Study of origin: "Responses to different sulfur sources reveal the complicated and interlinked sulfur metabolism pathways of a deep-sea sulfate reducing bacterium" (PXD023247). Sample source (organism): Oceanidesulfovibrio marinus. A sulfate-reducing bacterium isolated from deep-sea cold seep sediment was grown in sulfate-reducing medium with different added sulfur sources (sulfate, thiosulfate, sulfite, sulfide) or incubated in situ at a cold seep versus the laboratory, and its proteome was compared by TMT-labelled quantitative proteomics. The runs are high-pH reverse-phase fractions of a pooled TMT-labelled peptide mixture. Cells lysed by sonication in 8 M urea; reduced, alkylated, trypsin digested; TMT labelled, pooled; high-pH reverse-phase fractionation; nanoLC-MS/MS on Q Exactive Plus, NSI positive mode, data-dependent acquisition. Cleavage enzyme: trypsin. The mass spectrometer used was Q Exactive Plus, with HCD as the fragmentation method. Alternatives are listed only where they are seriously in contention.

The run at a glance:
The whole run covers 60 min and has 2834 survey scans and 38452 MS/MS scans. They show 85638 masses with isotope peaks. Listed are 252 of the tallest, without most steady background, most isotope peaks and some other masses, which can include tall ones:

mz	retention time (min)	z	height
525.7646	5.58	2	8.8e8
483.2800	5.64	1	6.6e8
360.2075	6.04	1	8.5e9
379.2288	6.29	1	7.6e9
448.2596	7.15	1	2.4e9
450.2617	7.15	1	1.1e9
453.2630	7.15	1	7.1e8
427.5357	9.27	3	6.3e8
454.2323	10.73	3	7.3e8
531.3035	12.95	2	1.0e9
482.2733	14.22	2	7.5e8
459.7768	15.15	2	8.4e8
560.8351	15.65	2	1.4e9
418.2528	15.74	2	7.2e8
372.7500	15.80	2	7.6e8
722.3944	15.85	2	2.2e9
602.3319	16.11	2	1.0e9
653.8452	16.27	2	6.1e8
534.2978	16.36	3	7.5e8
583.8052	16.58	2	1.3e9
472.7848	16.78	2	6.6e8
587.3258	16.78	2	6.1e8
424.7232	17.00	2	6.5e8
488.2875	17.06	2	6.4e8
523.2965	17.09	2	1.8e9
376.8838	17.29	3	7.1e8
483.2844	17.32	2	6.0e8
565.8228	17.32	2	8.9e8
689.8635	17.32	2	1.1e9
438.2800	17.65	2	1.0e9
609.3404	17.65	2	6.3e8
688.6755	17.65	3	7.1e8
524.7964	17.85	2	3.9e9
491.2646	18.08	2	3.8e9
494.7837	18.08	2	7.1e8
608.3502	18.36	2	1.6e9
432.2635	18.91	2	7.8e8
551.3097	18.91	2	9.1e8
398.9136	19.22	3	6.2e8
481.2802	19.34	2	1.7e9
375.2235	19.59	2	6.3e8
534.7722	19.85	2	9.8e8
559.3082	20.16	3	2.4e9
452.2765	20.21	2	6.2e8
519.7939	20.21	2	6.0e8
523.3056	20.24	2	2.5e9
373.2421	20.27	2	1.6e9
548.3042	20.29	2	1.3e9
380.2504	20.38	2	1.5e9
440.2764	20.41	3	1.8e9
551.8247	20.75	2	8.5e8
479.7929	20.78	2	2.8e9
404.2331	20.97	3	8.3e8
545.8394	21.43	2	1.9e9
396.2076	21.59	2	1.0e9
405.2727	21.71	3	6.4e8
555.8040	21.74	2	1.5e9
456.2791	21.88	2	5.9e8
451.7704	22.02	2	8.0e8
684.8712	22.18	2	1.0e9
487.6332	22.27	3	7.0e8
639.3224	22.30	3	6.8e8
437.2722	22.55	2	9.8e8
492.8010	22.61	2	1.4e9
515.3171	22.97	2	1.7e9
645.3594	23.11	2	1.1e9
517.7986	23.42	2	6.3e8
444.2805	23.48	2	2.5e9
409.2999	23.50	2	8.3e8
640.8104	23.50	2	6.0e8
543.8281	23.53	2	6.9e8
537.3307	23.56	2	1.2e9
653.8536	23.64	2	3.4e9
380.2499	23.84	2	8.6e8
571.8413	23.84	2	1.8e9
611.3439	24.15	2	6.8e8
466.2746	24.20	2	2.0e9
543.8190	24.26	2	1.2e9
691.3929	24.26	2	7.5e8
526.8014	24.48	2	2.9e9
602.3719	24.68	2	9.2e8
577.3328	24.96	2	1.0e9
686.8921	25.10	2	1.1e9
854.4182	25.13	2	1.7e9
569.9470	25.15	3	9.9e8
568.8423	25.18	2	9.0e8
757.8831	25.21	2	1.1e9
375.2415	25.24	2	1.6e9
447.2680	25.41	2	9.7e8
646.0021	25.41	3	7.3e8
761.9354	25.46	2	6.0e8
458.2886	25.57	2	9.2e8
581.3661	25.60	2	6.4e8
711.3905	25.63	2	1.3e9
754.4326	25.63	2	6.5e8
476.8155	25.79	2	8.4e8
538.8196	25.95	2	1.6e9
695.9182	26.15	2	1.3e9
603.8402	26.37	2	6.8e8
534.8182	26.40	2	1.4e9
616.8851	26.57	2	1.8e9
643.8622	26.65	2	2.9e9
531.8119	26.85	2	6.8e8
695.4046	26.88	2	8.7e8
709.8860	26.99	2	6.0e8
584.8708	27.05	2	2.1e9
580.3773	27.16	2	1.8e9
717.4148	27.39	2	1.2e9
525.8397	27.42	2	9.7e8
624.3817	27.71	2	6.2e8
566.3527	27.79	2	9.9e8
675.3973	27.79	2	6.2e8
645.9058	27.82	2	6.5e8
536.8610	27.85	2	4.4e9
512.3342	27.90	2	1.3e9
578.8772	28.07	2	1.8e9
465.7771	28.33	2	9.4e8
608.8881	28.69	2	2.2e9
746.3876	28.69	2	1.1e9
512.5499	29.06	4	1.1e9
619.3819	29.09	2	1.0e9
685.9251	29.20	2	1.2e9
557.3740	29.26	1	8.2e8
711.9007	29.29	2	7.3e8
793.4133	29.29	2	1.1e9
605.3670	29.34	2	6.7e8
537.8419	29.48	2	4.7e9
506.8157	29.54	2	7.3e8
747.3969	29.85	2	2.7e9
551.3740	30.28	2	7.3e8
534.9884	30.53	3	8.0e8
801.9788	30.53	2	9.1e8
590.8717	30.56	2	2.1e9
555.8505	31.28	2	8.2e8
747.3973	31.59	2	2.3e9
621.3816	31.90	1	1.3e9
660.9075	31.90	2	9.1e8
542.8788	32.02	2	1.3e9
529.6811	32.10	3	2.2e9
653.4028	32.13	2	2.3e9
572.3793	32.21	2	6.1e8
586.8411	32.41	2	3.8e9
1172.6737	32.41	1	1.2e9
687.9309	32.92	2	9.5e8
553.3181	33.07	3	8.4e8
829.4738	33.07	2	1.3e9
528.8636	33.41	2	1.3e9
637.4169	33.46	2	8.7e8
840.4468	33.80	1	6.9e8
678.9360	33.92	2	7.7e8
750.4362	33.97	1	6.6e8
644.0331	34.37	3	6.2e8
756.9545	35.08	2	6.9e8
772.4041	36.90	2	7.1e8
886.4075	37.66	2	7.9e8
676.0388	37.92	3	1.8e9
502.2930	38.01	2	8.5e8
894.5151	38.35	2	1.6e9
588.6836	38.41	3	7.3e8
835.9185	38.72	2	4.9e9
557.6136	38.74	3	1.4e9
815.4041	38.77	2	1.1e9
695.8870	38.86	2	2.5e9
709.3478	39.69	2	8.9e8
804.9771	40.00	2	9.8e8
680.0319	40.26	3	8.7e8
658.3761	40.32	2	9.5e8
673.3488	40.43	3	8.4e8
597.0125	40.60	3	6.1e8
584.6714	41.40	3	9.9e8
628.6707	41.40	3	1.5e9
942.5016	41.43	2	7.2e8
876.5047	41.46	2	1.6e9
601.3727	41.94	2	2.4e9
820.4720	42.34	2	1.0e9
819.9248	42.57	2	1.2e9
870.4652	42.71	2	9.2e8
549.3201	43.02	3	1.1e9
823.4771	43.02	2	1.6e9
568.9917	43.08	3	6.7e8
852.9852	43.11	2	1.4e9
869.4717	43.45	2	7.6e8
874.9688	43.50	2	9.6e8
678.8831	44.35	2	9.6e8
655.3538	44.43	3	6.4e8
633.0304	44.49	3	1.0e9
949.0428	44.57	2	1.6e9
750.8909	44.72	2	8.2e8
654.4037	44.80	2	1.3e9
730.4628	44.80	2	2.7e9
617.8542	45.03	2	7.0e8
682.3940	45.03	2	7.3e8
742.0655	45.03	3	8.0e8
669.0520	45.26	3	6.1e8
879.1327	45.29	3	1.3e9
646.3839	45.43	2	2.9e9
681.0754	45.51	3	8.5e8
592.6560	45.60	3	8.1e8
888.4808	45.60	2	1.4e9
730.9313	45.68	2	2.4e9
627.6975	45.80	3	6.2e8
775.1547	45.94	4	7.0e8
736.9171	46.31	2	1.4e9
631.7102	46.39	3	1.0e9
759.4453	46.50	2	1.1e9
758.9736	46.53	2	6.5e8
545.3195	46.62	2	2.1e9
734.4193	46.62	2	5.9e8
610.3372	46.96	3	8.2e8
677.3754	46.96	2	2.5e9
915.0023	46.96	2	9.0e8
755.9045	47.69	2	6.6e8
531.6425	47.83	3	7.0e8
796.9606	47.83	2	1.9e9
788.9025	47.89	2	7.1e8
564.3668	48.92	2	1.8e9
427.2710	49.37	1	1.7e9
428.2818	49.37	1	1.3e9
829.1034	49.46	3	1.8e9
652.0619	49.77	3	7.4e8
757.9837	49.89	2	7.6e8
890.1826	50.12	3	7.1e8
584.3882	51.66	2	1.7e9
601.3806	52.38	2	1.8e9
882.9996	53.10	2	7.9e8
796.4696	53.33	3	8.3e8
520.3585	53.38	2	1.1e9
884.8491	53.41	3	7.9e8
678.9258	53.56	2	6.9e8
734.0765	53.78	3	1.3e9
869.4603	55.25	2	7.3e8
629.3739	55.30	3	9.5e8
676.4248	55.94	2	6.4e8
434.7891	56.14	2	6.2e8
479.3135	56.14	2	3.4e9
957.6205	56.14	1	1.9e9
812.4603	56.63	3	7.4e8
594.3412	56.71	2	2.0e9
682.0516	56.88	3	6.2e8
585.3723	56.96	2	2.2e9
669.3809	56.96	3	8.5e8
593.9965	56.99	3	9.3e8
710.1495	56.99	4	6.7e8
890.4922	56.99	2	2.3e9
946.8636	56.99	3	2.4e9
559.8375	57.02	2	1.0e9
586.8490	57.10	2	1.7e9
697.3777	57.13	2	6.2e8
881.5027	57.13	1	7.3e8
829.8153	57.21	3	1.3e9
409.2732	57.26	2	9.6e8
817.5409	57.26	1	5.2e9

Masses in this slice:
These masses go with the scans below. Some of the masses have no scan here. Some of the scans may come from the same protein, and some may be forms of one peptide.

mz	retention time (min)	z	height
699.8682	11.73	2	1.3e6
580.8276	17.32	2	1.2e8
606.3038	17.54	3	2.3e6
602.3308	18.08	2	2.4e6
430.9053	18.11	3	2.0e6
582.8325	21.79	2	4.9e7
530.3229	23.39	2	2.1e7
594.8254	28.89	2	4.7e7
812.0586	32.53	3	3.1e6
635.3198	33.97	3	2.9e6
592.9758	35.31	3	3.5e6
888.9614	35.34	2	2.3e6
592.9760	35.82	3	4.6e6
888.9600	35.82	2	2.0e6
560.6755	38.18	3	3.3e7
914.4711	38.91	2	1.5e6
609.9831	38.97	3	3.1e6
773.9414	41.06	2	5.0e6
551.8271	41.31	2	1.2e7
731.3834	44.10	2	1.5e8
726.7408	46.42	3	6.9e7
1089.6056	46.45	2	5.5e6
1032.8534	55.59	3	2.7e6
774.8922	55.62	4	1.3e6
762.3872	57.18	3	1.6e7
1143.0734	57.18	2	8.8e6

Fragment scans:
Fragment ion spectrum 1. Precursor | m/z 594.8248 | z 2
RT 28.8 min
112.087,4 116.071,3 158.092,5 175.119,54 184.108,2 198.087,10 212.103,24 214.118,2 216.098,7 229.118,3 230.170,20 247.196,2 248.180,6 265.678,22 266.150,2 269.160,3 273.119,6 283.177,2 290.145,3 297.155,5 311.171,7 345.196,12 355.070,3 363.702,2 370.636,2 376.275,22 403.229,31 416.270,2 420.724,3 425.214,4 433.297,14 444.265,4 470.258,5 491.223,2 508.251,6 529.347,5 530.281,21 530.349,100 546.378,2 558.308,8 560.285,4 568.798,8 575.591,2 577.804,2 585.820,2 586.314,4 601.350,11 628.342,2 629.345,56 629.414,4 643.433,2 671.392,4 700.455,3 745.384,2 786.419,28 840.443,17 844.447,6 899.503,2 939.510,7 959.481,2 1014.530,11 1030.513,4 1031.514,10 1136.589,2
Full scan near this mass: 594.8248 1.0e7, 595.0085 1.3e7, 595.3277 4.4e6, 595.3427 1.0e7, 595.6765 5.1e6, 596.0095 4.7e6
Assignment: (tmt)-DVNLDLDR
Posterior probability: 0.99
Competing matches: n/a
From: Uncharacterized protein (DQK91_17060, A0A6P1ZDQ9)
Assignments:
m/z 175.119: y1
m/z 290.145: y2
m/z 403.229: y3
m/z 745.384: y6
m/z 844.447: y7
m/z 345.196: b1
m/z 444.265: b2
m/z 558.308: b3
m/z 671.392: b4
m/z 786.419: b5
m/z 899.503: b6
m/z 1014.530: b7
m/z 158.092: y1-NH3
m/z 273.119: y2-NH3
m/z 416.270: a2
m/z 585.820: prec-H2O 2+
m/z 586.314: prec-NH3 2+
m/z 112.087: imm R-NH3
m/z 230.170: intact tag
Likely interfering peptide: (tmt)-DANVPNVNTVPGK(tmt)/3 at m/z 595.01, with y1 376.275, y2 433.297, y3 530.349, b4 629.345, y4 629.414, b6 840.443, b7 939.510

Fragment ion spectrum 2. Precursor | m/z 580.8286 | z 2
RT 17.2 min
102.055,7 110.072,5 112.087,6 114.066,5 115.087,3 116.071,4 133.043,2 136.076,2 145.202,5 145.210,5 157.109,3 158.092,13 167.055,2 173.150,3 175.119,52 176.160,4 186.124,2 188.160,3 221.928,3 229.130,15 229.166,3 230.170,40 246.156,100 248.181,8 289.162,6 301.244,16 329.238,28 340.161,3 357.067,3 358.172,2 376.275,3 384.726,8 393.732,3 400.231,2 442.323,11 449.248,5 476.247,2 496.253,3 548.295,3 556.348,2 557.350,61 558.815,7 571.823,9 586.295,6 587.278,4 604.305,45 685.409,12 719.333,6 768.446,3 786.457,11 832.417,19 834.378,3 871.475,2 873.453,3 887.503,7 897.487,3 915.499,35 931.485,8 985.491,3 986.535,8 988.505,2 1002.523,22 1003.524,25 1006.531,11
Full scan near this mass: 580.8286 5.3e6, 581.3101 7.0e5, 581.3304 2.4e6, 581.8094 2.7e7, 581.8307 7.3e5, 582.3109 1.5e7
Assignment: (tmt)-VLDQTEAR
Posterior probability: 0.99
Competing matches: n/a
From: Aminotransferase class V-fold PLP-dependent enzyme (DQK91_08490, A0A6P1ZHF9)
Assignments:
m/z 175.119: y1
m/z 246.156: y2
m/z 476.247: y4
m/z 604.305: y5
m/z 719.333: y6
m/z 832.417: y7
m/z 329.238: b1
m/z 442.323: b2
m/z 557.350: b3
m/z 685.409: b4
m/z 786.457: b5
m/z 915.499: b6
m/z 986.535: b7
m/z 157.109: y1-H2O
m/z 158.092: y1-NH3
m/z 229.130: y2-NH3
m/z 358.172: y3-NH3
m/z 586.295: y5-H2O
m/z 587.278: y5-NH3
m/z 768.446: b5-H2O
m/z 897.487: b6-H2O
m/z 301.244: a1
m/z 887.503: a6
m/z 571.823: prec-H2O 2+
m/z 102.055: imm E
m/z 112.087: imm R-NH3
m/z 230.170: intact tag

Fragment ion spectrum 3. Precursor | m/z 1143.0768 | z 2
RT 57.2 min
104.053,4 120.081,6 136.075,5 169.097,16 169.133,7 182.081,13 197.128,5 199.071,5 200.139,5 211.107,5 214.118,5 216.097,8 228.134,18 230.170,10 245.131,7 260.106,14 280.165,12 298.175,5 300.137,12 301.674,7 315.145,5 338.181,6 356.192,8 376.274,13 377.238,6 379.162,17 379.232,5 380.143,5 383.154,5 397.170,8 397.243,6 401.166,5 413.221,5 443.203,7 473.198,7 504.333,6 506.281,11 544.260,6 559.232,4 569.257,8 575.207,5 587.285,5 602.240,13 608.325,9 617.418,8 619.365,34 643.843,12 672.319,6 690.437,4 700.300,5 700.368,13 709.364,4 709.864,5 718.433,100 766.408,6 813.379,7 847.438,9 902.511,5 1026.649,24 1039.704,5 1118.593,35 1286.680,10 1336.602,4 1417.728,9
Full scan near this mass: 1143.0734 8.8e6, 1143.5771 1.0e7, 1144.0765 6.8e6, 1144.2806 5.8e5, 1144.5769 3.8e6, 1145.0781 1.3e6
Assignment: (tmt)-FELVPSSEPAMLMQVQSY
Posterior probability: 0.99
Competing matches: n/a
From: ABC transporter substrate-binding protein (E8L03_18660, A0ABX6NM77)
Assignments:
m/z 182.081: y1
m/z 397.170: y3
m/z 377.238: b1
m/z 506.281: b2
m/z 619.365: b3
m/z 718.433: b4
m/z 902.511: b6
m/z 1118.593: b8
m/z 1286.680: b10
m/z 1417.728: b11
m/z 379.162: y3-H2O
m/z 380.143: y3-NH3
m/z 690.437: a4
m/z 169.097: int. PA
m/z 169.133: int. VP-CO
m/z 197.128: int. VP
m/z 200.139: int. QV-CO
m/z 216.097: int. QS
m/z 228.134: int. QV
m/z 245.131: int. ML
m/z 260.106: int. MQ
m/z 300.137: int. PAM
m/z 356.192: int. QVQ
m/z 397.243: int. LVPS
m/z 401.166: int. PSSE
m/z 413.221: int. PAML
m/z 544.260: int. PAMLM
m/z 569.257: int. PSSEPA
m/z 672.319: int. PAMLMQ
m/z 104.053: imm M
m/z 120.081: imm F
m/z 136.075: imm Y
m/z 230.170: intact tag

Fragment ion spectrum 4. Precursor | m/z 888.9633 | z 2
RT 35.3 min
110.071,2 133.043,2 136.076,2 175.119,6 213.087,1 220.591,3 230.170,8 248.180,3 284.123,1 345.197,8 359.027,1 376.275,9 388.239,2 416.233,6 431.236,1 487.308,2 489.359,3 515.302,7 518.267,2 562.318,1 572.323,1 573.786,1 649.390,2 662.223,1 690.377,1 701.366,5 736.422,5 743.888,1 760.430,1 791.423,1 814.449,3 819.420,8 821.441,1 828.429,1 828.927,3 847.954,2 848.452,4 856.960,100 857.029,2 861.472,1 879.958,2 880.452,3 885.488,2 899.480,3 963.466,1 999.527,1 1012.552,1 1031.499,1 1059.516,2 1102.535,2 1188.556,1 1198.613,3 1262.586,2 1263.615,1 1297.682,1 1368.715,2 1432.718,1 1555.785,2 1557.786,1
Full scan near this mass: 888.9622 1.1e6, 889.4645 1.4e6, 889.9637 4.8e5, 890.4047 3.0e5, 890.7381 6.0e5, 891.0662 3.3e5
Assignment: (tmt)-DAVGEIANM(ox)ISGQAR
Posterior probability: 0.99
Competing matches: n/a
From: Chemotaxis protein CheX (DQK91_15550, A0A6P1ZDF9)
Assignments:
m/z 175.119: y1
m/z 431.236: y4
m/z 518.267: y5
m/z 963.466: y9
m/z 1432.718: y14
m/z 345.197: b1
m/z 416.233: b2
m/z 515.302: b3
m/z 572.323: b4
m/z 701.366: b5
m/z 814.449: b6
m/z 885.488: b7
m/z 999.527: b8
m/z 828.429: y8-CH4SO
m/z 1012.552: y10-CH4SO
m/z 1059.516: y10-NH3
m/z 1188.556: y11-NH3
m/z 1198.613: y12-CH4SO
m/z 1297.682: y13-CH4SO
m/z 1368.715: y14-CH4SO
m/z 388.239: a2
m/z 487.308: a3
m/z 856.960: prec-CH4SO 2+
m/z 879.958: prec-H2O 2+
m/z 880.452: prec-NH3 2+
m/z 230.170: intact tag

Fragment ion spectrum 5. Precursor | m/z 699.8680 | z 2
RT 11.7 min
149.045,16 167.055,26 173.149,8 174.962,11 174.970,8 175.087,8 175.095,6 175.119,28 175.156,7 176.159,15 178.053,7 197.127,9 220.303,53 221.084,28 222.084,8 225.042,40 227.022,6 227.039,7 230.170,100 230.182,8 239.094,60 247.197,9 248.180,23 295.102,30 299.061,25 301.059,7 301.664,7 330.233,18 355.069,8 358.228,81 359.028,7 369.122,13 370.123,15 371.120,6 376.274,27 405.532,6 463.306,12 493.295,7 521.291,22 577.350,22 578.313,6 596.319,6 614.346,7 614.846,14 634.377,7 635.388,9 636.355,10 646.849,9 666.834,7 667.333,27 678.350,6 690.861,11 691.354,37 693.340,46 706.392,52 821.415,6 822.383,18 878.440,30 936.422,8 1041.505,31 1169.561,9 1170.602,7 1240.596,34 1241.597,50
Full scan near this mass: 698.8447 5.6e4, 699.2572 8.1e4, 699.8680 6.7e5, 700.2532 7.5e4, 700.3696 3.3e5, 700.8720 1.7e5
Assignment: (tmt)-QYGDENSK(tmt)
Posterior probability: 0.99
Competing matches: n/a
From: Transcription antitermination protein NusB (nusB, A0A6P1ZE35)
Assignments:
m/z 376.274: y1
m/z 463.306: y2
m/z 577.350: y3
m/z 706.392: y4
m/z 821.415: y5
m/z 878.440: y6
m/z 1041.505: y7
m/z 358.228: b1
m/z 521.291: b2
m/z 578.313: b3
m/z 693.340: b4
m/z 822.383: b5
m/z 936.422: b6
m/z 330.233: a1
m/z 493.295: a2
m/z 690.861: prec-H2O 2+
m/z 691.354: prec-NH3 2+
m/z 230.170: intact tag

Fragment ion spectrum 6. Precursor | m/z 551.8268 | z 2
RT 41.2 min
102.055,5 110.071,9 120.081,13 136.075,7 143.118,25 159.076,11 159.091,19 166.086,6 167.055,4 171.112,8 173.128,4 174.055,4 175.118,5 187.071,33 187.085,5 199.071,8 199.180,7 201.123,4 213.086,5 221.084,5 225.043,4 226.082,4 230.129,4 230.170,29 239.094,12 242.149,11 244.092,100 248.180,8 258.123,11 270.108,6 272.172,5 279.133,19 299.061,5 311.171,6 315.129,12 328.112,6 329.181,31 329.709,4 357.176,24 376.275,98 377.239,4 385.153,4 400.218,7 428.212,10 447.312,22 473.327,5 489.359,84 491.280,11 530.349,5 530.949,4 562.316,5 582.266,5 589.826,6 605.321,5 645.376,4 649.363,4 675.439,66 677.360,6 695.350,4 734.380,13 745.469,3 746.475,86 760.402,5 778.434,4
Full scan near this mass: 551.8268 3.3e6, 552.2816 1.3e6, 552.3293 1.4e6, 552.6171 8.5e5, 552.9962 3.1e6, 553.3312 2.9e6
Assignment: DAGIAWLK(tmt)
Posterior probability: 0.99
Competing matches: n/a
From: ABC transporter substrate-binding protein (E8L03_18660, A0ABX6NM77)
Assignments:
m/z 376.275: y1
m/z 489.359: y2
m/z 675.439: y3
m/z 746.475: y4
m/z 187.071: b2
m/z 244.092: b3
m/z 357.176: b4
m/z 428.212: b5
m/z 226.082: b3-H2O
m/z 159.076: a2
m/z 329.181: a4
m/z 400.218: a5
m/z 143.118: int. GI-CO
m/z 171.112: int. GI
m/z 230.129: int. AW-CO
m/z 242.149: int. AGI
m/z 258.123: int. AW
m/z 159.091: imm W
m/z 230.170: intact tag

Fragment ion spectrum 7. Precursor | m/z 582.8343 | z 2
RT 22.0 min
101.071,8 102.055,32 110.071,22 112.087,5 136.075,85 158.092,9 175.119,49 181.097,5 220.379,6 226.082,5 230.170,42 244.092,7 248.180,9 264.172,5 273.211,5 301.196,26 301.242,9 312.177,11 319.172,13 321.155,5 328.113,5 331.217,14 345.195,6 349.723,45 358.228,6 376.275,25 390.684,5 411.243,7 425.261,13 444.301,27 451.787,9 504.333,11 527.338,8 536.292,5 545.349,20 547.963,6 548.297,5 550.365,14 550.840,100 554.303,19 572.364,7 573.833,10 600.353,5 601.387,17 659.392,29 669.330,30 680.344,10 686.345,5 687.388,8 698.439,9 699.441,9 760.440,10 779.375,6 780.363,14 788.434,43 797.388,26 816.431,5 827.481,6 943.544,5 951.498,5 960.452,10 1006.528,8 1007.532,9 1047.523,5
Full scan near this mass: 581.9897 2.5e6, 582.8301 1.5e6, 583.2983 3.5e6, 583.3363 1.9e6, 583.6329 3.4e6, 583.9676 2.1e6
Assignment: (tmt)-QELVGAYR
Posterior probability: 0.98
Competing matches: n/a
From: Lysophospholipid acyltransferase family protein (E8L03_09035, A0ABX6NH81)
Assignments:
m/z 175.119: y1
m/z 358.228: b1
m/z 600.353: b3
m/z 827.481: b6
m/z 158.092: y1-NH3
m/z 321.155: y2-NH3
m/z 572.364: a3
m/z 573.833: prec-H2O 2+
m/z 101.071: imm Q
m/z 102.055: imm E
m/z 112.087: imm R-NH3
m/z 136.075: imm Y
m/z 230.170: intact tag

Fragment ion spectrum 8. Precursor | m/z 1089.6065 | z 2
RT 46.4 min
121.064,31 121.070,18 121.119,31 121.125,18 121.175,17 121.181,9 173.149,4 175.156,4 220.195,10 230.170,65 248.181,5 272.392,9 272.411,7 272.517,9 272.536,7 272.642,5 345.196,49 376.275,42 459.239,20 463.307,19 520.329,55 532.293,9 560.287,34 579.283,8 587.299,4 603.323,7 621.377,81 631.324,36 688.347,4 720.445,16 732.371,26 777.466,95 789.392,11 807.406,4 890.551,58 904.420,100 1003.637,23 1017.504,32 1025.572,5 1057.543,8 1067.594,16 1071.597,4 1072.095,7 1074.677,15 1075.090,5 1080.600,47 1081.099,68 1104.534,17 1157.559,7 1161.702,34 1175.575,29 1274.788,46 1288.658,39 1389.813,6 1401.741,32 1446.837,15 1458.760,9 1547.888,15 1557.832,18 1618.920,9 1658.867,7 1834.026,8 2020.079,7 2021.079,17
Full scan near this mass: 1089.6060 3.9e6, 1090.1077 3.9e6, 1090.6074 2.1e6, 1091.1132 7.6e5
Assignment: (tmt)-DNTATGDISAIIGVTGSK(tmt)
Posterior probability: 0.99
Competing matches: n/a
From: Chemotaxis protein CheX (DQK91_15550, A0A6P1ZDF9)
Assignments:
m/z 376.275: y1
m/z 463.307: y2
m/z 520.329: y3
m/z 621.377: y4
m/z 720.445: y5
m/z 777.466: y6
m/z 890.551: y7
m/z 1003.637: y8
m/z 1074.677: y9
m/z 1161.702: y10
m/z 1274.788: y11
m/z 1389.813: y12
m/z 1446.837: y13
m/z 1547.888: y14
m/z 1618.920: y15
m/z 1834.026: y17
m/z 345.196: b1
m/z 459.239: b2
m/z 560.287: b3
m/z 631.324: b4
m/z 732.371: b5
m/z 789.392: b6
m/z 904.420: b7
m/z 1017.504: b8
m/z 1104.534: b9
m/z 1175.575: b10
m/z 1288.658: b11
m/z 1401.741: b12
m/z 1458.760: b13
m/z 1557.832: b14
m/z 1658.867: b15
m/z 1157.559: b10-H2O
m/z 532.293: a3
m/z 1080.600: prec-H2O 2+
m/z 1081.099: prec-NH3 2+
m/z 230.170: intact tag

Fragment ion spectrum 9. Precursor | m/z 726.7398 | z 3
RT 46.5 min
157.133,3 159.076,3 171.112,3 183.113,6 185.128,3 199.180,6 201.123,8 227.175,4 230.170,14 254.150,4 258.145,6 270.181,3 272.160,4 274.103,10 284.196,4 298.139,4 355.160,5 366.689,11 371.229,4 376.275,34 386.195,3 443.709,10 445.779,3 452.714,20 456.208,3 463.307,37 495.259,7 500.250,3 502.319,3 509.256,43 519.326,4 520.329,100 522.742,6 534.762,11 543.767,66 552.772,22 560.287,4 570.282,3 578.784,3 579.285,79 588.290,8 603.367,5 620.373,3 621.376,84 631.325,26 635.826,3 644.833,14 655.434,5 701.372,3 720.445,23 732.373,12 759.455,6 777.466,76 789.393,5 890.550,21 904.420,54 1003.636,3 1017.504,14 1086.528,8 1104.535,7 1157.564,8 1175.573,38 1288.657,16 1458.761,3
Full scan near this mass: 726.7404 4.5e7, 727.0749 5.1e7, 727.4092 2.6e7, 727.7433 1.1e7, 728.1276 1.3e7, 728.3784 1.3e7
The same neutral mass as scan 8, at another charge and at about the same time. Recurring here: that scan's y1, y2, y3, y4, y5, y6, y7 and y8.
Assignment: (tmt)-DNTATGDISAIIGVTGSK(tmt)
Posterior probability: 0.99
Competing matches: n/a
From: Chemotaxis protein CheX (DQK91_15550, A0A6P1ZDF9)
Assignments:
m/z 376.275: y1
m/z 463.307: y2
m/z 520.329: y3
m/z 621.376: y4
m/z 720.445: y5
m/z 777.466: y6
m/z 890.550: y7
m/z 445.779: y7 2+
m/z 1003.636: y8
m/z 502.319: y8 2+
m/z 560.287: b3
m/z 631.325: b4
m/z 732.373: b5
m/z 789.393: b6
m/z 904.420: b7
m/z 1017.504: b8
m/z 1104.535: b9
m/z 1175.573: b10
m/z 1288.657: b11
m/z 1458.761: b13
m/z 603.367: y4-H2O
m/z 759.455: y6-H2O
m/z 1086.528: b9-H2O
m/z 1157.564: b10-H2O
m/z 157.133: int. AI-CO
m/z 159.076: int. TG
m/z 171.112: int. IG
m/z 183.113: int. IS-H2O
m/z 185.128: int. AI
m/z 199.180: int. II-CO
m/z 201.123: int. IS
m/z 227.175: int. II
m/z 254.150: int. ISA-H2O
m/z 258.145: int. GVT
m/z 270.181: int. IGV
m/z 272.160: int. ISA
m/z 274.103: int. TGD
m/z 284.196: int. IIG
m/z 371.229: int. IGVT
m/z 230.170: intact tag

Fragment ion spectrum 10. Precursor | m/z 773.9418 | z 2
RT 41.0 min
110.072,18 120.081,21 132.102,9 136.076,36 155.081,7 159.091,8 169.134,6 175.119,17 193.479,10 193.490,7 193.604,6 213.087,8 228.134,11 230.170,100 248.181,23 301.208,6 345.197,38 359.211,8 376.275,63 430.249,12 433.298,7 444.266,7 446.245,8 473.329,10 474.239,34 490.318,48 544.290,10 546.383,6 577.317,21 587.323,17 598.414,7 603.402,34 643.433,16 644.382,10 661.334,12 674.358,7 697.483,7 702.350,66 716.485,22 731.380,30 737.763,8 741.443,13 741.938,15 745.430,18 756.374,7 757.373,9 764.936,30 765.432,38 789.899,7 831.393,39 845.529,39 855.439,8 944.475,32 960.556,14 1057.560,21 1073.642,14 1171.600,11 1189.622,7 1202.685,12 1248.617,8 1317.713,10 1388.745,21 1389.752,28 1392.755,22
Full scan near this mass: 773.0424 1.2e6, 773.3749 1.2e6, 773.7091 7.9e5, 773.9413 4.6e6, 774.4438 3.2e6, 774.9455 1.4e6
Assignment: (tmt)-DELDEIINK(tmt)
Posterior probability: 0.99
Competing matches: n/a
From: Transcription antitermination protein NusB (nusB, A0A6P1ZE35)
Assignments:
m/z 376.275: y1
m/z 490.318: y2
m/z 603.402: y3
m/z 716.485: y4
m/z 845.529: y5
m/z 960.556: y6
m/z 1073.642: y7
m/z 1202.685: y8
m/z 345.197: b1
m/z 474.239: b2
m/z 587.323: b3
m/z 702.350: b4
m/z 831.393: b5
m/z 944.475: b6
m/z 1057.560: b7
m/z 1171.600: b8
m/z 446.245: a2
m/z 674.358: a4
m/z 764.936: prec-H2O 2+
m/z 765.432: prec-NH3 2+
m/z 228.134: int. IN
m/z 230.170: intact tag

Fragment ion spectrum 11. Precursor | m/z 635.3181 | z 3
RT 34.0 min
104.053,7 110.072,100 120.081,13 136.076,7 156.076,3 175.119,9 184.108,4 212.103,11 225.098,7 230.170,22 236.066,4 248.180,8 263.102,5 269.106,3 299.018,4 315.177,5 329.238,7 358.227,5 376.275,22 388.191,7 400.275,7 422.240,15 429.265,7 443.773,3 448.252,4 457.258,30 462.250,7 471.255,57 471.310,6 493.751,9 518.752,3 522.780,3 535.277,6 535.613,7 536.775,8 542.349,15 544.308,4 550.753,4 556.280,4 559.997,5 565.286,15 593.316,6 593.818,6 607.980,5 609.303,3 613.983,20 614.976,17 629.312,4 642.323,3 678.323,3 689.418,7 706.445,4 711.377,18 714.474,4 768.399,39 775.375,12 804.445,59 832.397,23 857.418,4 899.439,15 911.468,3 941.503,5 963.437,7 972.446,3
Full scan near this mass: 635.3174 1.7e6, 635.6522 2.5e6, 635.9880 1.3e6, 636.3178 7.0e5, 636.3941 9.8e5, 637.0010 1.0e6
Assignment: (tmt)-QALFDHMGPGLEM(ox)GR
Posterior probability: 0.99
Competing matches: n/a
From: Lysophospholipid acyltransferase family protein (E8L03_09035, A0ABX6NH81)
Assignments:
m/z 175.119: y1
m/z 678.323: y6
m/z 775.375: y7
m/z 388.191: y7 2+
m/z 832.397: y8
m/z 963.437: y9
m/z 550.753: y10 2+
m/z 358.227: b1
m/z 429.265: b2
m/z 542.349: b3
m/z 689.418: b4
m/z 804.445: b5
m/z 941.503: b6
m/z 471.255: b6 2+
m/z 536.775: b7 2+
m/z 565.286: b8 2+
m/z 642.323: b10 2+
m/z 315.177: y3-CH4SO
m/z 711.377: y7-CH4SO
m/z 768.399: y8-CH4SO
m/z 899.439: y9-CH4SO
m/z 518.752: y10-CH4SO 2+
m/z 462.250: b6-H2O 2+
m/z 556.280: b8-H2O 2+
m/z 613.983: prec-CH4SO 3+
m/z 629.312: prec-H2O 3+
m/z 212.103: int. GPG
m/z 263.102: int. FD
m/z 269.106: int. HM
m/z 104.053: imm M
m/z 110.072: imm H
m/z 120.081: imm F
m/z 230.170: intact tag

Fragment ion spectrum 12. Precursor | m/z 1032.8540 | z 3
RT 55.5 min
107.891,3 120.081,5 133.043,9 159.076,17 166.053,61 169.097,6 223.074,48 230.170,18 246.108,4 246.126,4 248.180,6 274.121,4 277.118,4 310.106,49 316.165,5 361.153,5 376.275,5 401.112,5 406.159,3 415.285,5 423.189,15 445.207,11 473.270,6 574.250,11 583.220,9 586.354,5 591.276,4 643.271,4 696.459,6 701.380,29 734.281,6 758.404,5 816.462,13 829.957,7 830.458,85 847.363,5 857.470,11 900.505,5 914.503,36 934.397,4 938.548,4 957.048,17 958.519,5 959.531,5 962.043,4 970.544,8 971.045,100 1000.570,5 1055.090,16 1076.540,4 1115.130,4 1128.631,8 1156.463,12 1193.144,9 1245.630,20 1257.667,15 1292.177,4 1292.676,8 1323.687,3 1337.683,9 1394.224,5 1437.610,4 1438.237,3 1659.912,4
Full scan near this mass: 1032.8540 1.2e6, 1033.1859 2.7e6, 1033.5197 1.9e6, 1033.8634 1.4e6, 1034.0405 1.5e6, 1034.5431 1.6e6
Assignment: (tmt)-GWLDGVTTADGK(tmt)PALPAFEEC(cam)LSGM(ox)
Posterior probability: 0.99
Competing matches: n/a
From: ABC transporter substrate-binding protein (E8L03_18660, A0ABX6NM77)
Assignments:
m/z 166.053: y1
m/z 223.074: y2
m/z 310.106: y3
m/z 423.189: y4
m/z 583.220: y5
m/z 1156.463: y10
m/z 473.270: b2
m/z 586.354: b3
m/z 701.380: b4
m/z 758.404: b5
m/z 857.470: b6
m/z 958.519: b7
m/z 1245.630: b10
m/z 1659.912: b12
m/z 830.458: b12 2+
m/z 914.503: b14 2+
m/z 971.045: b15 2+
m/z 1055.090: b17 2+
m/z 1128.631: b18 2+
m/z 1193.144: b19 2+
m/z 1257.667: b20 2+
m/z 1337.683: b21 2+
m/z 1394.224: b22 2+
m/z 159.076: y2-CH4SO
m/z 246.108: y3-CH4SO
m/z 962.043: b15-H2O 2+
m/z 169.097: int. PA
m/z 246.126: int. C(cam)L-CO
m/z 274.121: int. C(cam)L
m/z 277.118: int. FE
m/z 316.165: int. PAF
m/z 361.153: int. C(cam)LS
m/z 406.159: int. FEE
m/z 415.285: int. GK(tmt)
m/z 445.207: int. PAFE
m/z 574.250: int. PAFEE
m/z 734.281: int. PAFEEC(cam)
m/z 120.081: imm F
m/z 133.043: imm C(cam)
m/z 230.170: intact tag
m/z 959.531: b7 iso1

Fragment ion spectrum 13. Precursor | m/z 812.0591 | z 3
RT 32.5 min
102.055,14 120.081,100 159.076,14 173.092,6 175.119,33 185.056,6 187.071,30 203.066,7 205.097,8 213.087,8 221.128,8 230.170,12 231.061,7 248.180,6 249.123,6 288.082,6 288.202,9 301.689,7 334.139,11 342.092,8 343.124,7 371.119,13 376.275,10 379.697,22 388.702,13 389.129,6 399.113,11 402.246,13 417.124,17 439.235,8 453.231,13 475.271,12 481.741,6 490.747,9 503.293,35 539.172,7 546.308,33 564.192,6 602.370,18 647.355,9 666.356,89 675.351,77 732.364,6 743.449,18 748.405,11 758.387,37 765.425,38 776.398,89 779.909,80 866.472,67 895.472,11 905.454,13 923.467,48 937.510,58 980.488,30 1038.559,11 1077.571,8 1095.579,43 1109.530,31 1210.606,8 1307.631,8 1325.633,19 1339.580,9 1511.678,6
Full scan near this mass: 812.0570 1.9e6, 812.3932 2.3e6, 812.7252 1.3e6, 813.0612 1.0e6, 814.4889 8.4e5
Assignment: (tmt)-GSTAETFGEN(deam)DGTATVYTNIR
Posterior probability: 0.99
Competing matches: n/a
From: ABC transporter substrate-binding protein (E8L03_18660, A0ABX6NM77)
Assignments:
m/z 175.119: y1
m/z 288.202: y2
m/z 402.246: y3
m/z 503.293: y4
m/z 666.356: y5
m/z 765.425: y6
m/z 866.472: y7
m/z 937.510: y8
m/z 1038.559: y9
m/z 1095.579: y10
m/z 1210.606: y11
m/z 1325.633: y12
m/z 475.271: b3
m/z 546.308: b4
m/z 675.351: b5
m/z 776.398: b6
m/z 923.467: b7
m/z 980.488: b8
m/z 1109.530: b9
m/z 1339.580: b11
m/z 748.405: y6-NH3
m/z 1077.571: y10-H2O
m/z 1307.631: y12-H2O
m/z 758.387: b6-H2O
m/z 905.454: b7-H2O
m/z 647.355: a5
m/z 895.472: a7
m/z 159.076: int. GT
m/z 173.092: int. TA
m/z 187.071: int. GE
m/z 203.066: int. N(deam)D-CO
m/z 205.097: int. FG
m/z 221.128: int. TF-CO
m/z 231.061: int. N(deam)D
m/z 249.123: int. TF
m/z 288.082: int. N(deam)DG
m/z 334.139: int. FGE
m/z 389.129: int. N(deam)DGT
m/z 417.124: int. GEN(deam)D
m/z 102.055: imm E
m/z 120.081: imm F
m/z 230.170: intact tag

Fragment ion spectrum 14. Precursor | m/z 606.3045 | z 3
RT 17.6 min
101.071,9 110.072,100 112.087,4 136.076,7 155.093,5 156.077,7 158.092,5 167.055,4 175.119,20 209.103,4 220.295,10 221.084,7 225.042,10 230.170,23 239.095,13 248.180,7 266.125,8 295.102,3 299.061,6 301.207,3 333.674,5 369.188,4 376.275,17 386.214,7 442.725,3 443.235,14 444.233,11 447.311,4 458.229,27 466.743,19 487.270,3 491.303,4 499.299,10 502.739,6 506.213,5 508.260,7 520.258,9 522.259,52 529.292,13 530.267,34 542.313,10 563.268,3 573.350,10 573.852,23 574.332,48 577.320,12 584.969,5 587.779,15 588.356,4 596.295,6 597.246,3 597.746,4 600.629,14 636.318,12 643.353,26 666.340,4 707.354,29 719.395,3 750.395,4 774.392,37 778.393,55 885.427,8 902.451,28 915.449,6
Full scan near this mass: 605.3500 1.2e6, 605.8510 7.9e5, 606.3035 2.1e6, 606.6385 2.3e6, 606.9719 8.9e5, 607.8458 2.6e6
Assignment: (tmt)-GEGYAAHQMISGPGGR
Posterior probability: 0.99
Competing matches: n/a
From: Xylulose kinase (xylB, A0ABX6NFZ9)
Assignments:
m/z 175.119: y1
m/z 386.214: y4
m/z 443.235: y5
m/z 530.267: y6
m/z 643.353: y7
m/z 774.392: y8
m/z 902.451: y9
m/z 520.258: y10 2+
m/z 636.318: b4
m/z 707.354: b5
m/z 778.393: b6
m/z 915.449: b7
m/z 458.229: b7 2+
m/z 522.259: b8 2+
m/z 587.779: b9 2+
m/z 158.092: y1-NH3
m/z 369.188: y4-NH3
m/z 885.427: y9-NH3
m/z 442.725: y9-H2O 2+
m/z 750.395: a6
m/z 600.629: prec-NH3 3+
m/z 209.103: int. AH
m/z 266.125: int. HQ
m/z 101.071: imm Q
m/z 110.072: imm H
m/z 112.087: imm R-NH3
m/z 136.076: imm Y
m/z 230.170: intact tag

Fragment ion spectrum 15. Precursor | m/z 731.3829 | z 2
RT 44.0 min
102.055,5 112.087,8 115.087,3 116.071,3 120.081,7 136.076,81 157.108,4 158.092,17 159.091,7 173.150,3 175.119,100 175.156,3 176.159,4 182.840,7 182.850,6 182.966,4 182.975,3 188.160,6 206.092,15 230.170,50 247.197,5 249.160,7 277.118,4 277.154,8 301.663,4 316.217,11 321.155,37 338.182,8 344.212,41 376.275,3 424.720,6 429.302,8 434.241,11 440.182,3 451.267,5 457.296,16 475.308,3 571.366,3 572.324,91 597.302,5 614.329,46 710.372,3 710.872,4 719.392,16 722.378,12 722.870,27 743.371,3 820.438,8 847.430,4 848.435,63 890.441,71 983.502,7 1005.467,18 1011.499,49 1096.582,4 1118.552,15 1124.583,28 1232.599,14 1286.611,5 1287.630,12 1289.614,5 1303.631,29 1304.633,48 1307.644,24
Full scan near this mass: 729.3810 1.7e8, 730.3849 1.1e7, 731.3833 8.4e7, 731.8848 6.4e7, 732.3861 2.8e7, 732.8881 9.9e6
Assignment: (tmt)-NLDFEYLYR
Posterior probability: 0.99
Competing matches: n/a
From: Na(+)/H(+) antiporter subunit D (DQK91_03440, A0A6P1ZK96)
Assignments:
m/z 175.119: y1
m/z 338.182: y2
m/z 451.267: y3
m/z 614.329: y4
m/z 743.371: y5
m/z 890.441: y6
m/z 1005.467: y7
m/z 1118.552: y8
m/z 344.212: b1
m/z 457.296: b2
m/z 572.324: b3
m/z 719.392: b4
m/z 848.435: b5
m/z 1011.499: b6
m/z 1124.583: b7
m/z 157.108: y1-H2O
m/z 158.092: y1-NH3
m/z 321.155: y2-NH3
m/z 434.241: y3-NH3
m/z 597.302: y4-NH3
m/z 316.217: a1
m/z 429.302: a2
m/z 820.438: a5
m/z 983.502: a6
m/z 1096.582: a7
m/z 722.378: prec-H2O 2+
m/z 722.870: prec-NH3 2+
m/z 249.160: int. YL-CO
m/z 277.118: int. FE
m/z 277.154: int. YL
m/z 440.182: int. FEY
m/z 102.055: imm E
m/z 112.087: imm R-NH3
m/z 120.081: imm F
m/z 136.076: imm Y
m/z 230.170: intact tag

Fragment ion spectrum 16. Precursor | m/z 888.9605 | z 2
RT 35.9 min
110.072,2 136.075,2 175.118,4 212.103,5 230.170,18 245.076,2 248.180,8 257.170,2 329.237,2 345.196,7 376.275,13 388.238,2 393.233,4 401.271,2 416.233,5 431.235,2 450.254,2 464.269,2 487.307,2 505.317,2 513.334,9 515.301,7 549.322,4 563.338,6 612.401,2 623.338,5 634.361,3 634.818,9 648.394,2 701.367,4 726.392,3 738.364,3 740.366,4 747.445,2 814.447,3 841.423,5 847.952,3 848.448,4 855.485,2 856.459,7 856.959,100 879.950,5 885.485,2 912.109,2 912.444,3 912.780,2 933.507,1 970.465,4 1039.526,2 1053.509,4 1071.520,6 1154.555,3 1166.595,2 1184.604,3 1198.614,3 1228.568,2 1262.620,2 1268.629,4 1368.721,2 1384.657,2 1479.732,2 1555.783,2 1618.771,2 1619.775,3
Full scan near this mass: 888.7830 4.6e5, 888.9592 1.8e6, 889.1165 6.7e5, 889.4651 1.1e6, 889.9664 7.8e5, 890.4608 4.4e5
The same precursor as scan 4. Shared peaks include scan 4's b1, b2, b3, b5, b6, b7, y1 and y4.
Assignment: (tmt)-DAVGEIANM(ox)ISGQAR
Posterior probability: 0.90
Competing matches: n/a
From: Chemotaxis protein CheX (DQK91_15550, A0A6P1ZDF9)
Assignments:
m/z 175.118: y1
m/z 431.235: y4
m/z 1262.620: y12
m/z 345.196: b1
m/z 416.233: b2
m/z 515.301: b3
m/z 701.367: b5
m/z 814.447: b6
m/z 885.485: b7
m/z 1198.614: y12-CH4SO
m/z 1368.721: y14-CH4SO
m/z 388.238: a2
m/z 487.307: a3
m/z 856.959: prec-CH4SO 2+
m/z 879.950: prec-H2O 2+
m/z 230.170: intact tag

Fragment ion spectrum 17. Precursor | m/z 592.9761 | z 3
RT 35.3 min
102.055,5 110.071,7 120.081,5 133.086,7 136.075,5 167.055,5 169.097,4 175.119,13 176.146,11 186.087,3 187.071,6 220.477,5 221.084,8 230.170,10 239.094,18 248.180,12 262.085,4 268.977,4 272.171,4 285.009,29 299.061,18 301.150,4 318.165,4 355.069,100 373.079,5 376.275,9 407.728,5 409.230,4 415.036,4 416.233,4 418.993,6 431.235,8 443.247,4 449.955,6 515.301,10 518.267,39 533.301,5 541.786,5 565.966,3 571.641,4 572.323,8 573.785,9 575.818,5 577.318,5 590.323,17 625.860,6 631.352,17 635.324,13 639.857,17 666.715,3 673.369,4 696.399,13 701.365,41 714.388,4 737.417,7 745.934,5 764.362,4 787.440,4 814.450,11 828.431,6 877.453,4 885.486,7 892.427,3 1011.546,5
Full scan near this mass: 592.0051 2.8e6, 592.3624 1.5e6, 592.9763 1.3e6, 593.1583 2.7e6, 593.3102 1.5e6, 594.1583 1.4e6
The same neutral mass as scan 16, at another charge. The peaks in common include scan 16's b2, b3, b5, b6, b7, y1 and y4.
Assignment: (tmt)-DAVGEIANM(ox)ISGQAR
Posterior probability: 0.99
Competing matches: n/a
From: Chemotaxis protein CheX (DQK91_15550, A0A6P1ZDF9)
Assignments:
m/z 175.119: y1
m/z 431.235: y4
m/z 518.267: y5
m/z 631.352: y6
m/z 892.427: y8
m/z 416.233: b2
m/z 515.301: b3
m/z 572.323: b4
m/z 701.365: b5
m/z 814.450: b6
m/z 885.486: b7
m/z 714.388: y7-CH4SO
m/z 828.431: y8-CH4SO
m/z 673.369: a5
m/z 571.641: prec-CH4SO 3+
m/z 102.055: imm E
m/z 230.170: intact tag

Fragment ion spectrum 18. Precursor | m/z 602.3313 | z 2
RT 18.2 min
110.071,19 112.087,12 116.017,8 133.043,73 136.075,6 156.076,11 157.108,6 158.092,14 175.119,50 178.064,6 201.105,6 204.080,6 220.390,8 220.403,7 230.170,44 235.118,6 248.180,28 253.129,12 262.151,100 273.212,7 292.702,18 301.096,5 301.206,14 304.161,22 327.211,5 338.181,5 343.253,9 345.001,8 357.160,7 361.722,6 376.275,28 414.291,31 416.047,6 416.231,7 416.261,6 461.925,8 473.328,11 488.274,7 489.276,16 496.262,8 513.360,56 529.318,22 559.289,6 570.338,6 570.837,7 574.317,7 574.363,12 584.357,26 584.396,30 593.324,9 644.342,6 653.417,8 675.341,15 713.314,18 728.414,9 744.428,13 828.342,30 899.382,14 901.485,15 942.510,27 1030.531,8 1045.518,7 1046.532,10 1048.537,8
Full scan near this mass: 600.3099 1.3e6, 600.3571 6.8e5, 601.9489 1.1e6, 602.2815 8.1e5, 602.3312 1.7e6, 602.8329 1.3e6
Assignment: (tmt)-AIDAAGVDSR
Posterior probability: 0.99
Competing matches: n/a
From: Xylulose kinase (xylB, A0ABX6NFZ9)
Assignments:
m/z 175.119: y1
m/z 262.151: y2
m/z 675.341: y7
m/z 301.206: b1
m/z 414.291: b2
m/z 529.318: b3
m/z 728.414: b6
m/z 942.510: b8
m/z 157.108: y1-H2O
m/z 158.092: y1-NH3
m/z 273.212: a1
m/z 593.324: prec-H2O 2+
m/z 112.087: imm R-NH3
m/z 230.170: intact tag

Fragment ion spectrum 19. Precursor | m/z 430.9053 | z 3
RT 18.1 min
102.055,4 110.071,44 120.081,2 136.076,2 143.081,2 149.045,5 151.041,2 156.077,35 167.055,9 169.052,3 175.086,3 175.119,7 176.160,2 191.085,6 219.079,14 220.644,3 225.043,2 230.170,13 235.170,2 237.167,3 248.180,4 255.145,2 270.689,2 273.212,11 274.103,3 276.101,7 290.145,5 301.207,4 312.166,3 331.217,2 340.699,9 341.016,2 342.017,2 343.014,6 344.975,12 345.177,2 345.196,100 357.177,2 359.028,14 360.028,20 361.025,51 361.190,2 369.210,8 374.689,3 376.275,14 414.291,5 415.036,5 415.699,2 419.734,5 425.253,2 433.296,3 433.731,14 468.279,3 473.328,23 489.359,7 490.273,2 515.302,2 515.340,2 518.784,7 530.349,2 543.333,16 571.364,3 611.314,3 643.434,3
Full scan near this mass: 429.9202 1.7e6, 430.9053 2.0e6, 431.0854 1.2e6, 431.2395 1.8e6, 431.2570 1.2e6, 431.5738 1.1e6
Assignment: (tmt)-ALEHGEIGVH
Posterior probability: 0.99
Competing matches: n/a
From: Transcription antitermination protein NusB (nusB, A0A6P1ZE35)
Assignments:
m/z 156.077: y1
m/z 255.145: y2
m/z 312.166: y3
m/z 425.253: y4
m/z 611.314: y6
m/z 374.689: y7 2+
m/z 301.207: b1
m/z 414.291: b2
m/z 543.333: b3
m/z 340.699: b4 2+
m/z 369.210: b5 2+
m/z 433.731: b6 2+
m/z 490.273: b7 2+
m/z 518.784: b8 2+
m/z 273.212: a1
m/z 515.340: a3
m/z 357.177: int. GEIG
m/z 102.055: imm E
m/z 110.071: imm H
m/z 230.170: intact tag

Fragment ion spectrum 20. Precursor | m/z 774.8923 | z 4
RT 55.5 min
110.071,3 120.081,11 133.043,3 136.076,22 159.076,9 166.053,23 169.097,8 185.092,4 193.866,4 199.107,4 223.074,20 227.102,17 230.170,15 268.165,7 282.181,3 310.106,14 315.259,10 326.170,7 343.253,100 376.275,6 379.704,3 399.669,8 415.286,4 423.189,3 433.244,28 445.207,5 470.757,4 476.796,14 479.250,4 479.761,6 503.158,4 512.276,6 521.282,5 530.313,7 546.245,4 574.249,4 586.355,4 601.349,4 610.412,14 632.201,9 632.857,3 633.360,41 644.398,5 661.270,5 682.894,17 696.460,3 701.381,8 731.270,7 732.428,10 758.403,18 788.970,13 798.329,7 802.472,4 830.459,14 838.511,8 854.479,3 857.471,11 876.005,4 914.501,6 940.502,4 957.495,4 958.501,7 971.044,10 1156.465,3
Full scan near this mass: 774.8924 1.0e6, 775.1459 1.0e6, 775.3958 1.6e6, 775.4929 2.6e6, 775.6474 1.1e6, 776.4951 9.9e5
Same neutral mass as scan 12, at another charge and at about the same time. The peaks in common include that scan's b12 2+, b14 2+, b15 2+, y1, y2, y3, y4 and y10.
Assignment: (tmt)-GWLDGVTTADGK(tmt)PALPAFEEC(cam)LSGM(ox)
Posterior probability: 0.99
Competing matches: n/a
From: ABC transporter substrate-binding protein (E8L03_18660, A0ABX6NM77)
Assignments:
m/z 166.053: y1
m/z 223.074: y2
m/z 310.106: y3
m/z 423.189: y4
m/z 1156.465: y10
m/z 586.355: b3
m/z 701.381: b4
m/z 758.403: b5
m/z 857.471: b6
m/z 830.459: b12 2+
m/z 914.501: b14 2+
m/z 971.044: b15 2+
m/z 159.076: y2-CH4SO
m/z 940.502: b7-H2O
m/z 282.181: int. PAL
m/z 445.207: int. PAFE
m/z 530.313: int. DGK(tmt)
m/z 574.249: int. PAFEE
m/z 601.349: int. ADGK(tmt)
m/z 120.081: imm F
m/z 133.043: imm C(cam)
m/z 230.170: intact tag

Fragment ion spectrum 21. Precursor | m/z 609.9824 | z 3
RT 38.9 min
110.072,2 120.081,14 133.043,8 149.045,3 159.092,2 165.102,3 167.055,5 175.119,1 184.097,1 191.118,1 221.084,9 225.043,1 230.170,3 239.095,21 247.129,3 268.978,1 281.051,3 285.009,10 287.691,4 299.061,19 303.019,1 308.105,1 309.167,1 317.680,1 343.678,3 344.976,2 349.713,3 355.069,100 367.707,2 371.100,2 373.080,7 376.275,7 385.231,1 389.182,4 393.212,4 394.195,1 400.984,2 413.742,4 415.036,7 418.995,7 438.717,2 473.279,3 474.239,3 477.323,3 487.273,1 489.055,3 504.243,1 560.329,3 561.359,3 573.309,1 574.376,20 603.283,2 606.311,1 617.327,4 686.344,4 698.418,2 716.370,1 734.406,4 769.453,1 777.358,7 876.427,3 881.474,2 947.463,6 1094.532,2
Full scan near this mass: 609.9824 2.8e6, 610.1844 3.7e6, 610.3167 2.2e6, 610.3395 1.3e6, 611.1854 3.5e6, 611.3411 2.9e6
Assignment: (tmt)-GC(cam)GLC(cam)VAFC(cam)PTK(tmt)
Posterior probability: 0.99
Competing matches: n/a
From: 4Fe-4S dicluster domain-containing protein (DQK91_11450, A0A6P1ZG79)
Assignments:
m/z 376.275: y1
m/z 477.323: y2
m/z 574.376: y3
m/z 287.691: y3 2+
m/z 734.406: y4
m/z 367.707: y4 2+
m/z 881.474: y5
m/z 606.311: y8 2+
m/z 504.243: b3
m/z 617.327: b4
m/z 777.358: b5
m/z 876.427: b6
m/z 947.463: b7
m/z 1094.532: b8
m/z 120.081: imm F
m/z 133.043: imm C(cam)
m/z 230.170: intact tag

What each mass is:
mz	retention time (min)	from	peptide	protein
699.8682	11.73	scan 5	(tmt)-QYGDENSK(tmt)	nusB
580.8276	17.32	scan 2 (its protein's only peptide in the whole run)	(tmt)-VLDQTEAR	Aminotransferase class V-fold PLP-dependent enzyme (A0A6P1ZHF9) (rests on one peptide)
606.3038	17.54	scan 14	(tmt)-GEGYAAHQMISGPGGR	xylB
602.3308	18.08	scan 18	(tmt)-AIDAAGVDSR	xylB
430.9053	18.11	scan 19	(tmt)-ALEHGEIGVH	nusB
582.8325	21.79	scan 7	(tmt)-QELVGAYR	Lysophospholipid acyltransferase family protein (A0ABX6NH81)
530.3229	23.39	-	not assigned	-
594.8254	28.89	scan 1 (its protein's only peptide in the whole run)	(tmt)-DVNLDLDR	Uncharacterized protein (A0A6P1ZDQ9) (rests on one peptide)
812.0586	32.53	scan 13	(tmt)-GSTAETFGEN(deam)DGTATVYTNIR	ABC transporter substrate-binding protein (A0ABX6NM77)
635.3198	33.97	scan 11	(tmt)-QALFDHMGPGLEM(ox)GR	Lysophospholipid acyltransferase family protein (A0ABX6NH81)
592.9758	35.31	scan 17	(tmt)-DAVGEIANM(ox)ISGQAR	Chemotaxis protein CheX (A0A6P1ZDF9)
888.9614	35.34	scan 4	(tmt)-DAVGEIANM(ox)ISGQAR	Chemotaxis protein CheX (A0A6P1ZDF9)
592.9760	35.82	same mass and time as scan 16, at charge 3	(tmt)-DAVGEIANM(ox)ISGQAR	Chemotaxis protein CheX (A0A6P1ZDF9)
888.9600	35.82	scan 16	(tmt)-DAVGEIANM(ox)ISGQAR	Chemotaxis protein CheX (A0A6P1ZDF9)
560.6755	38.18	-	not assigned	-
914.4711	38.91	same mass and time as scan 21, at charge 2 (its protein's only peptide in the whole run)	(tmt)-GC(cam)GLC(cam)VAFC(cam)PTK(tmt)	4Fe-4S dicluster domain-containing protein (A0A6P1ZG79) (rests on one peptide)
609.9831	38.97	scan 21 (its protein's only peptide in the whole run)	(tmt)-GC(cam)GLC(cam)VAFC(cam)PTK(tmt)	4Fe-4S dicluster domain-containing protein (A0A6P1ZG79) (rests on one peptide)
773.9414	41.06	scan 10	(tmt)-DELDEIINK(tmt)	nusB
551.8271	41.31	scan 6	DAGIAWLK(tmt)	ABC transporter substrate-binding protein (A0ABX6NM77)
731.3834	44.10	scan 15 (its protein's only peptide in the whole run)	(tmt)-NLDFEYLYR	Na(+)/H(+) antiporter subunit D (A0A6P1ZK96) (rests on one peptide)
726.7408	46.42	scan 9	(tmt)-DNTATGDISAIIGVTGSK(tmt)	Chemotaxis protein CheX (A0A6P1ZDF9)
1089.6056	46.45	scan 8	(tmt)-DNTATGDISAIIGVTGSK(tmt)	Chemotaxis protein CheX (A0A6P1ZDF9)
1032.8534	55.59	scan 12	(tmt)-GWLDGVTTADGK(tmt)PALPAFEEC(cam)LSGM(ox)	ABC transporter substrate-binding protein (A0ABX6NM77)
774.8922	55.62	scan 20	(tmt)-GWLDGVTTADGK(tmt)PALPAFEEC(cam)LSGM(ox)	ABC transporter substrate-binding protein (A0ABX6NM77)
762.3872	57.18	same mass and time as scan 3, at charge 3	(tmt)-FELVPSSEPAMLMQVQSY	ABC transporter substrate-binding protein (A0ABX6NM77)
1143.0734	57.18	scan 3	(tmt)-FELVPSSEPAMLMQVQSY	ABC transporter substrate-binding protein (A0ABX6NM77)

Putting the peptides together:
- Scans 3, 6, 12, 13 and 20: 4 peptides of ABC transporter substrate-binding protein (E8L03_18660, A0ABX6NM77). These scans cover residues 173-190, 218-238, 279-286 and 294-318 of its 318 residues.
- Scans 4, 8, 9, 16 and 17: 2 peptides of Chemotaxis protein CheX (DQK91_15550, A0A6P1ZDF9). These scans cover residues 39-56 and 90-104 of its 156 residues.
- Scans 5, 10 and 19: 3 peptides of Transcription antitermination protein NusB (nusB, A0A6P1ZE35). These scans cover residues 78-86, 132-139 and 152-161 of its 164 residues.
- Scans 7 and 11: 2 peptides of Lysophospholipid acyltransferase family protein (E8L03_09035, A0ABX6NH81). These scans cover residues 396-403 and 429-443 of its 623 residues.
- Scans 14 and 18: 2 peptides of Xylulose kinase (xylB, A0ABX6NFZ9). These scans cover residues 26-41 and 60-69 of its 497 residues.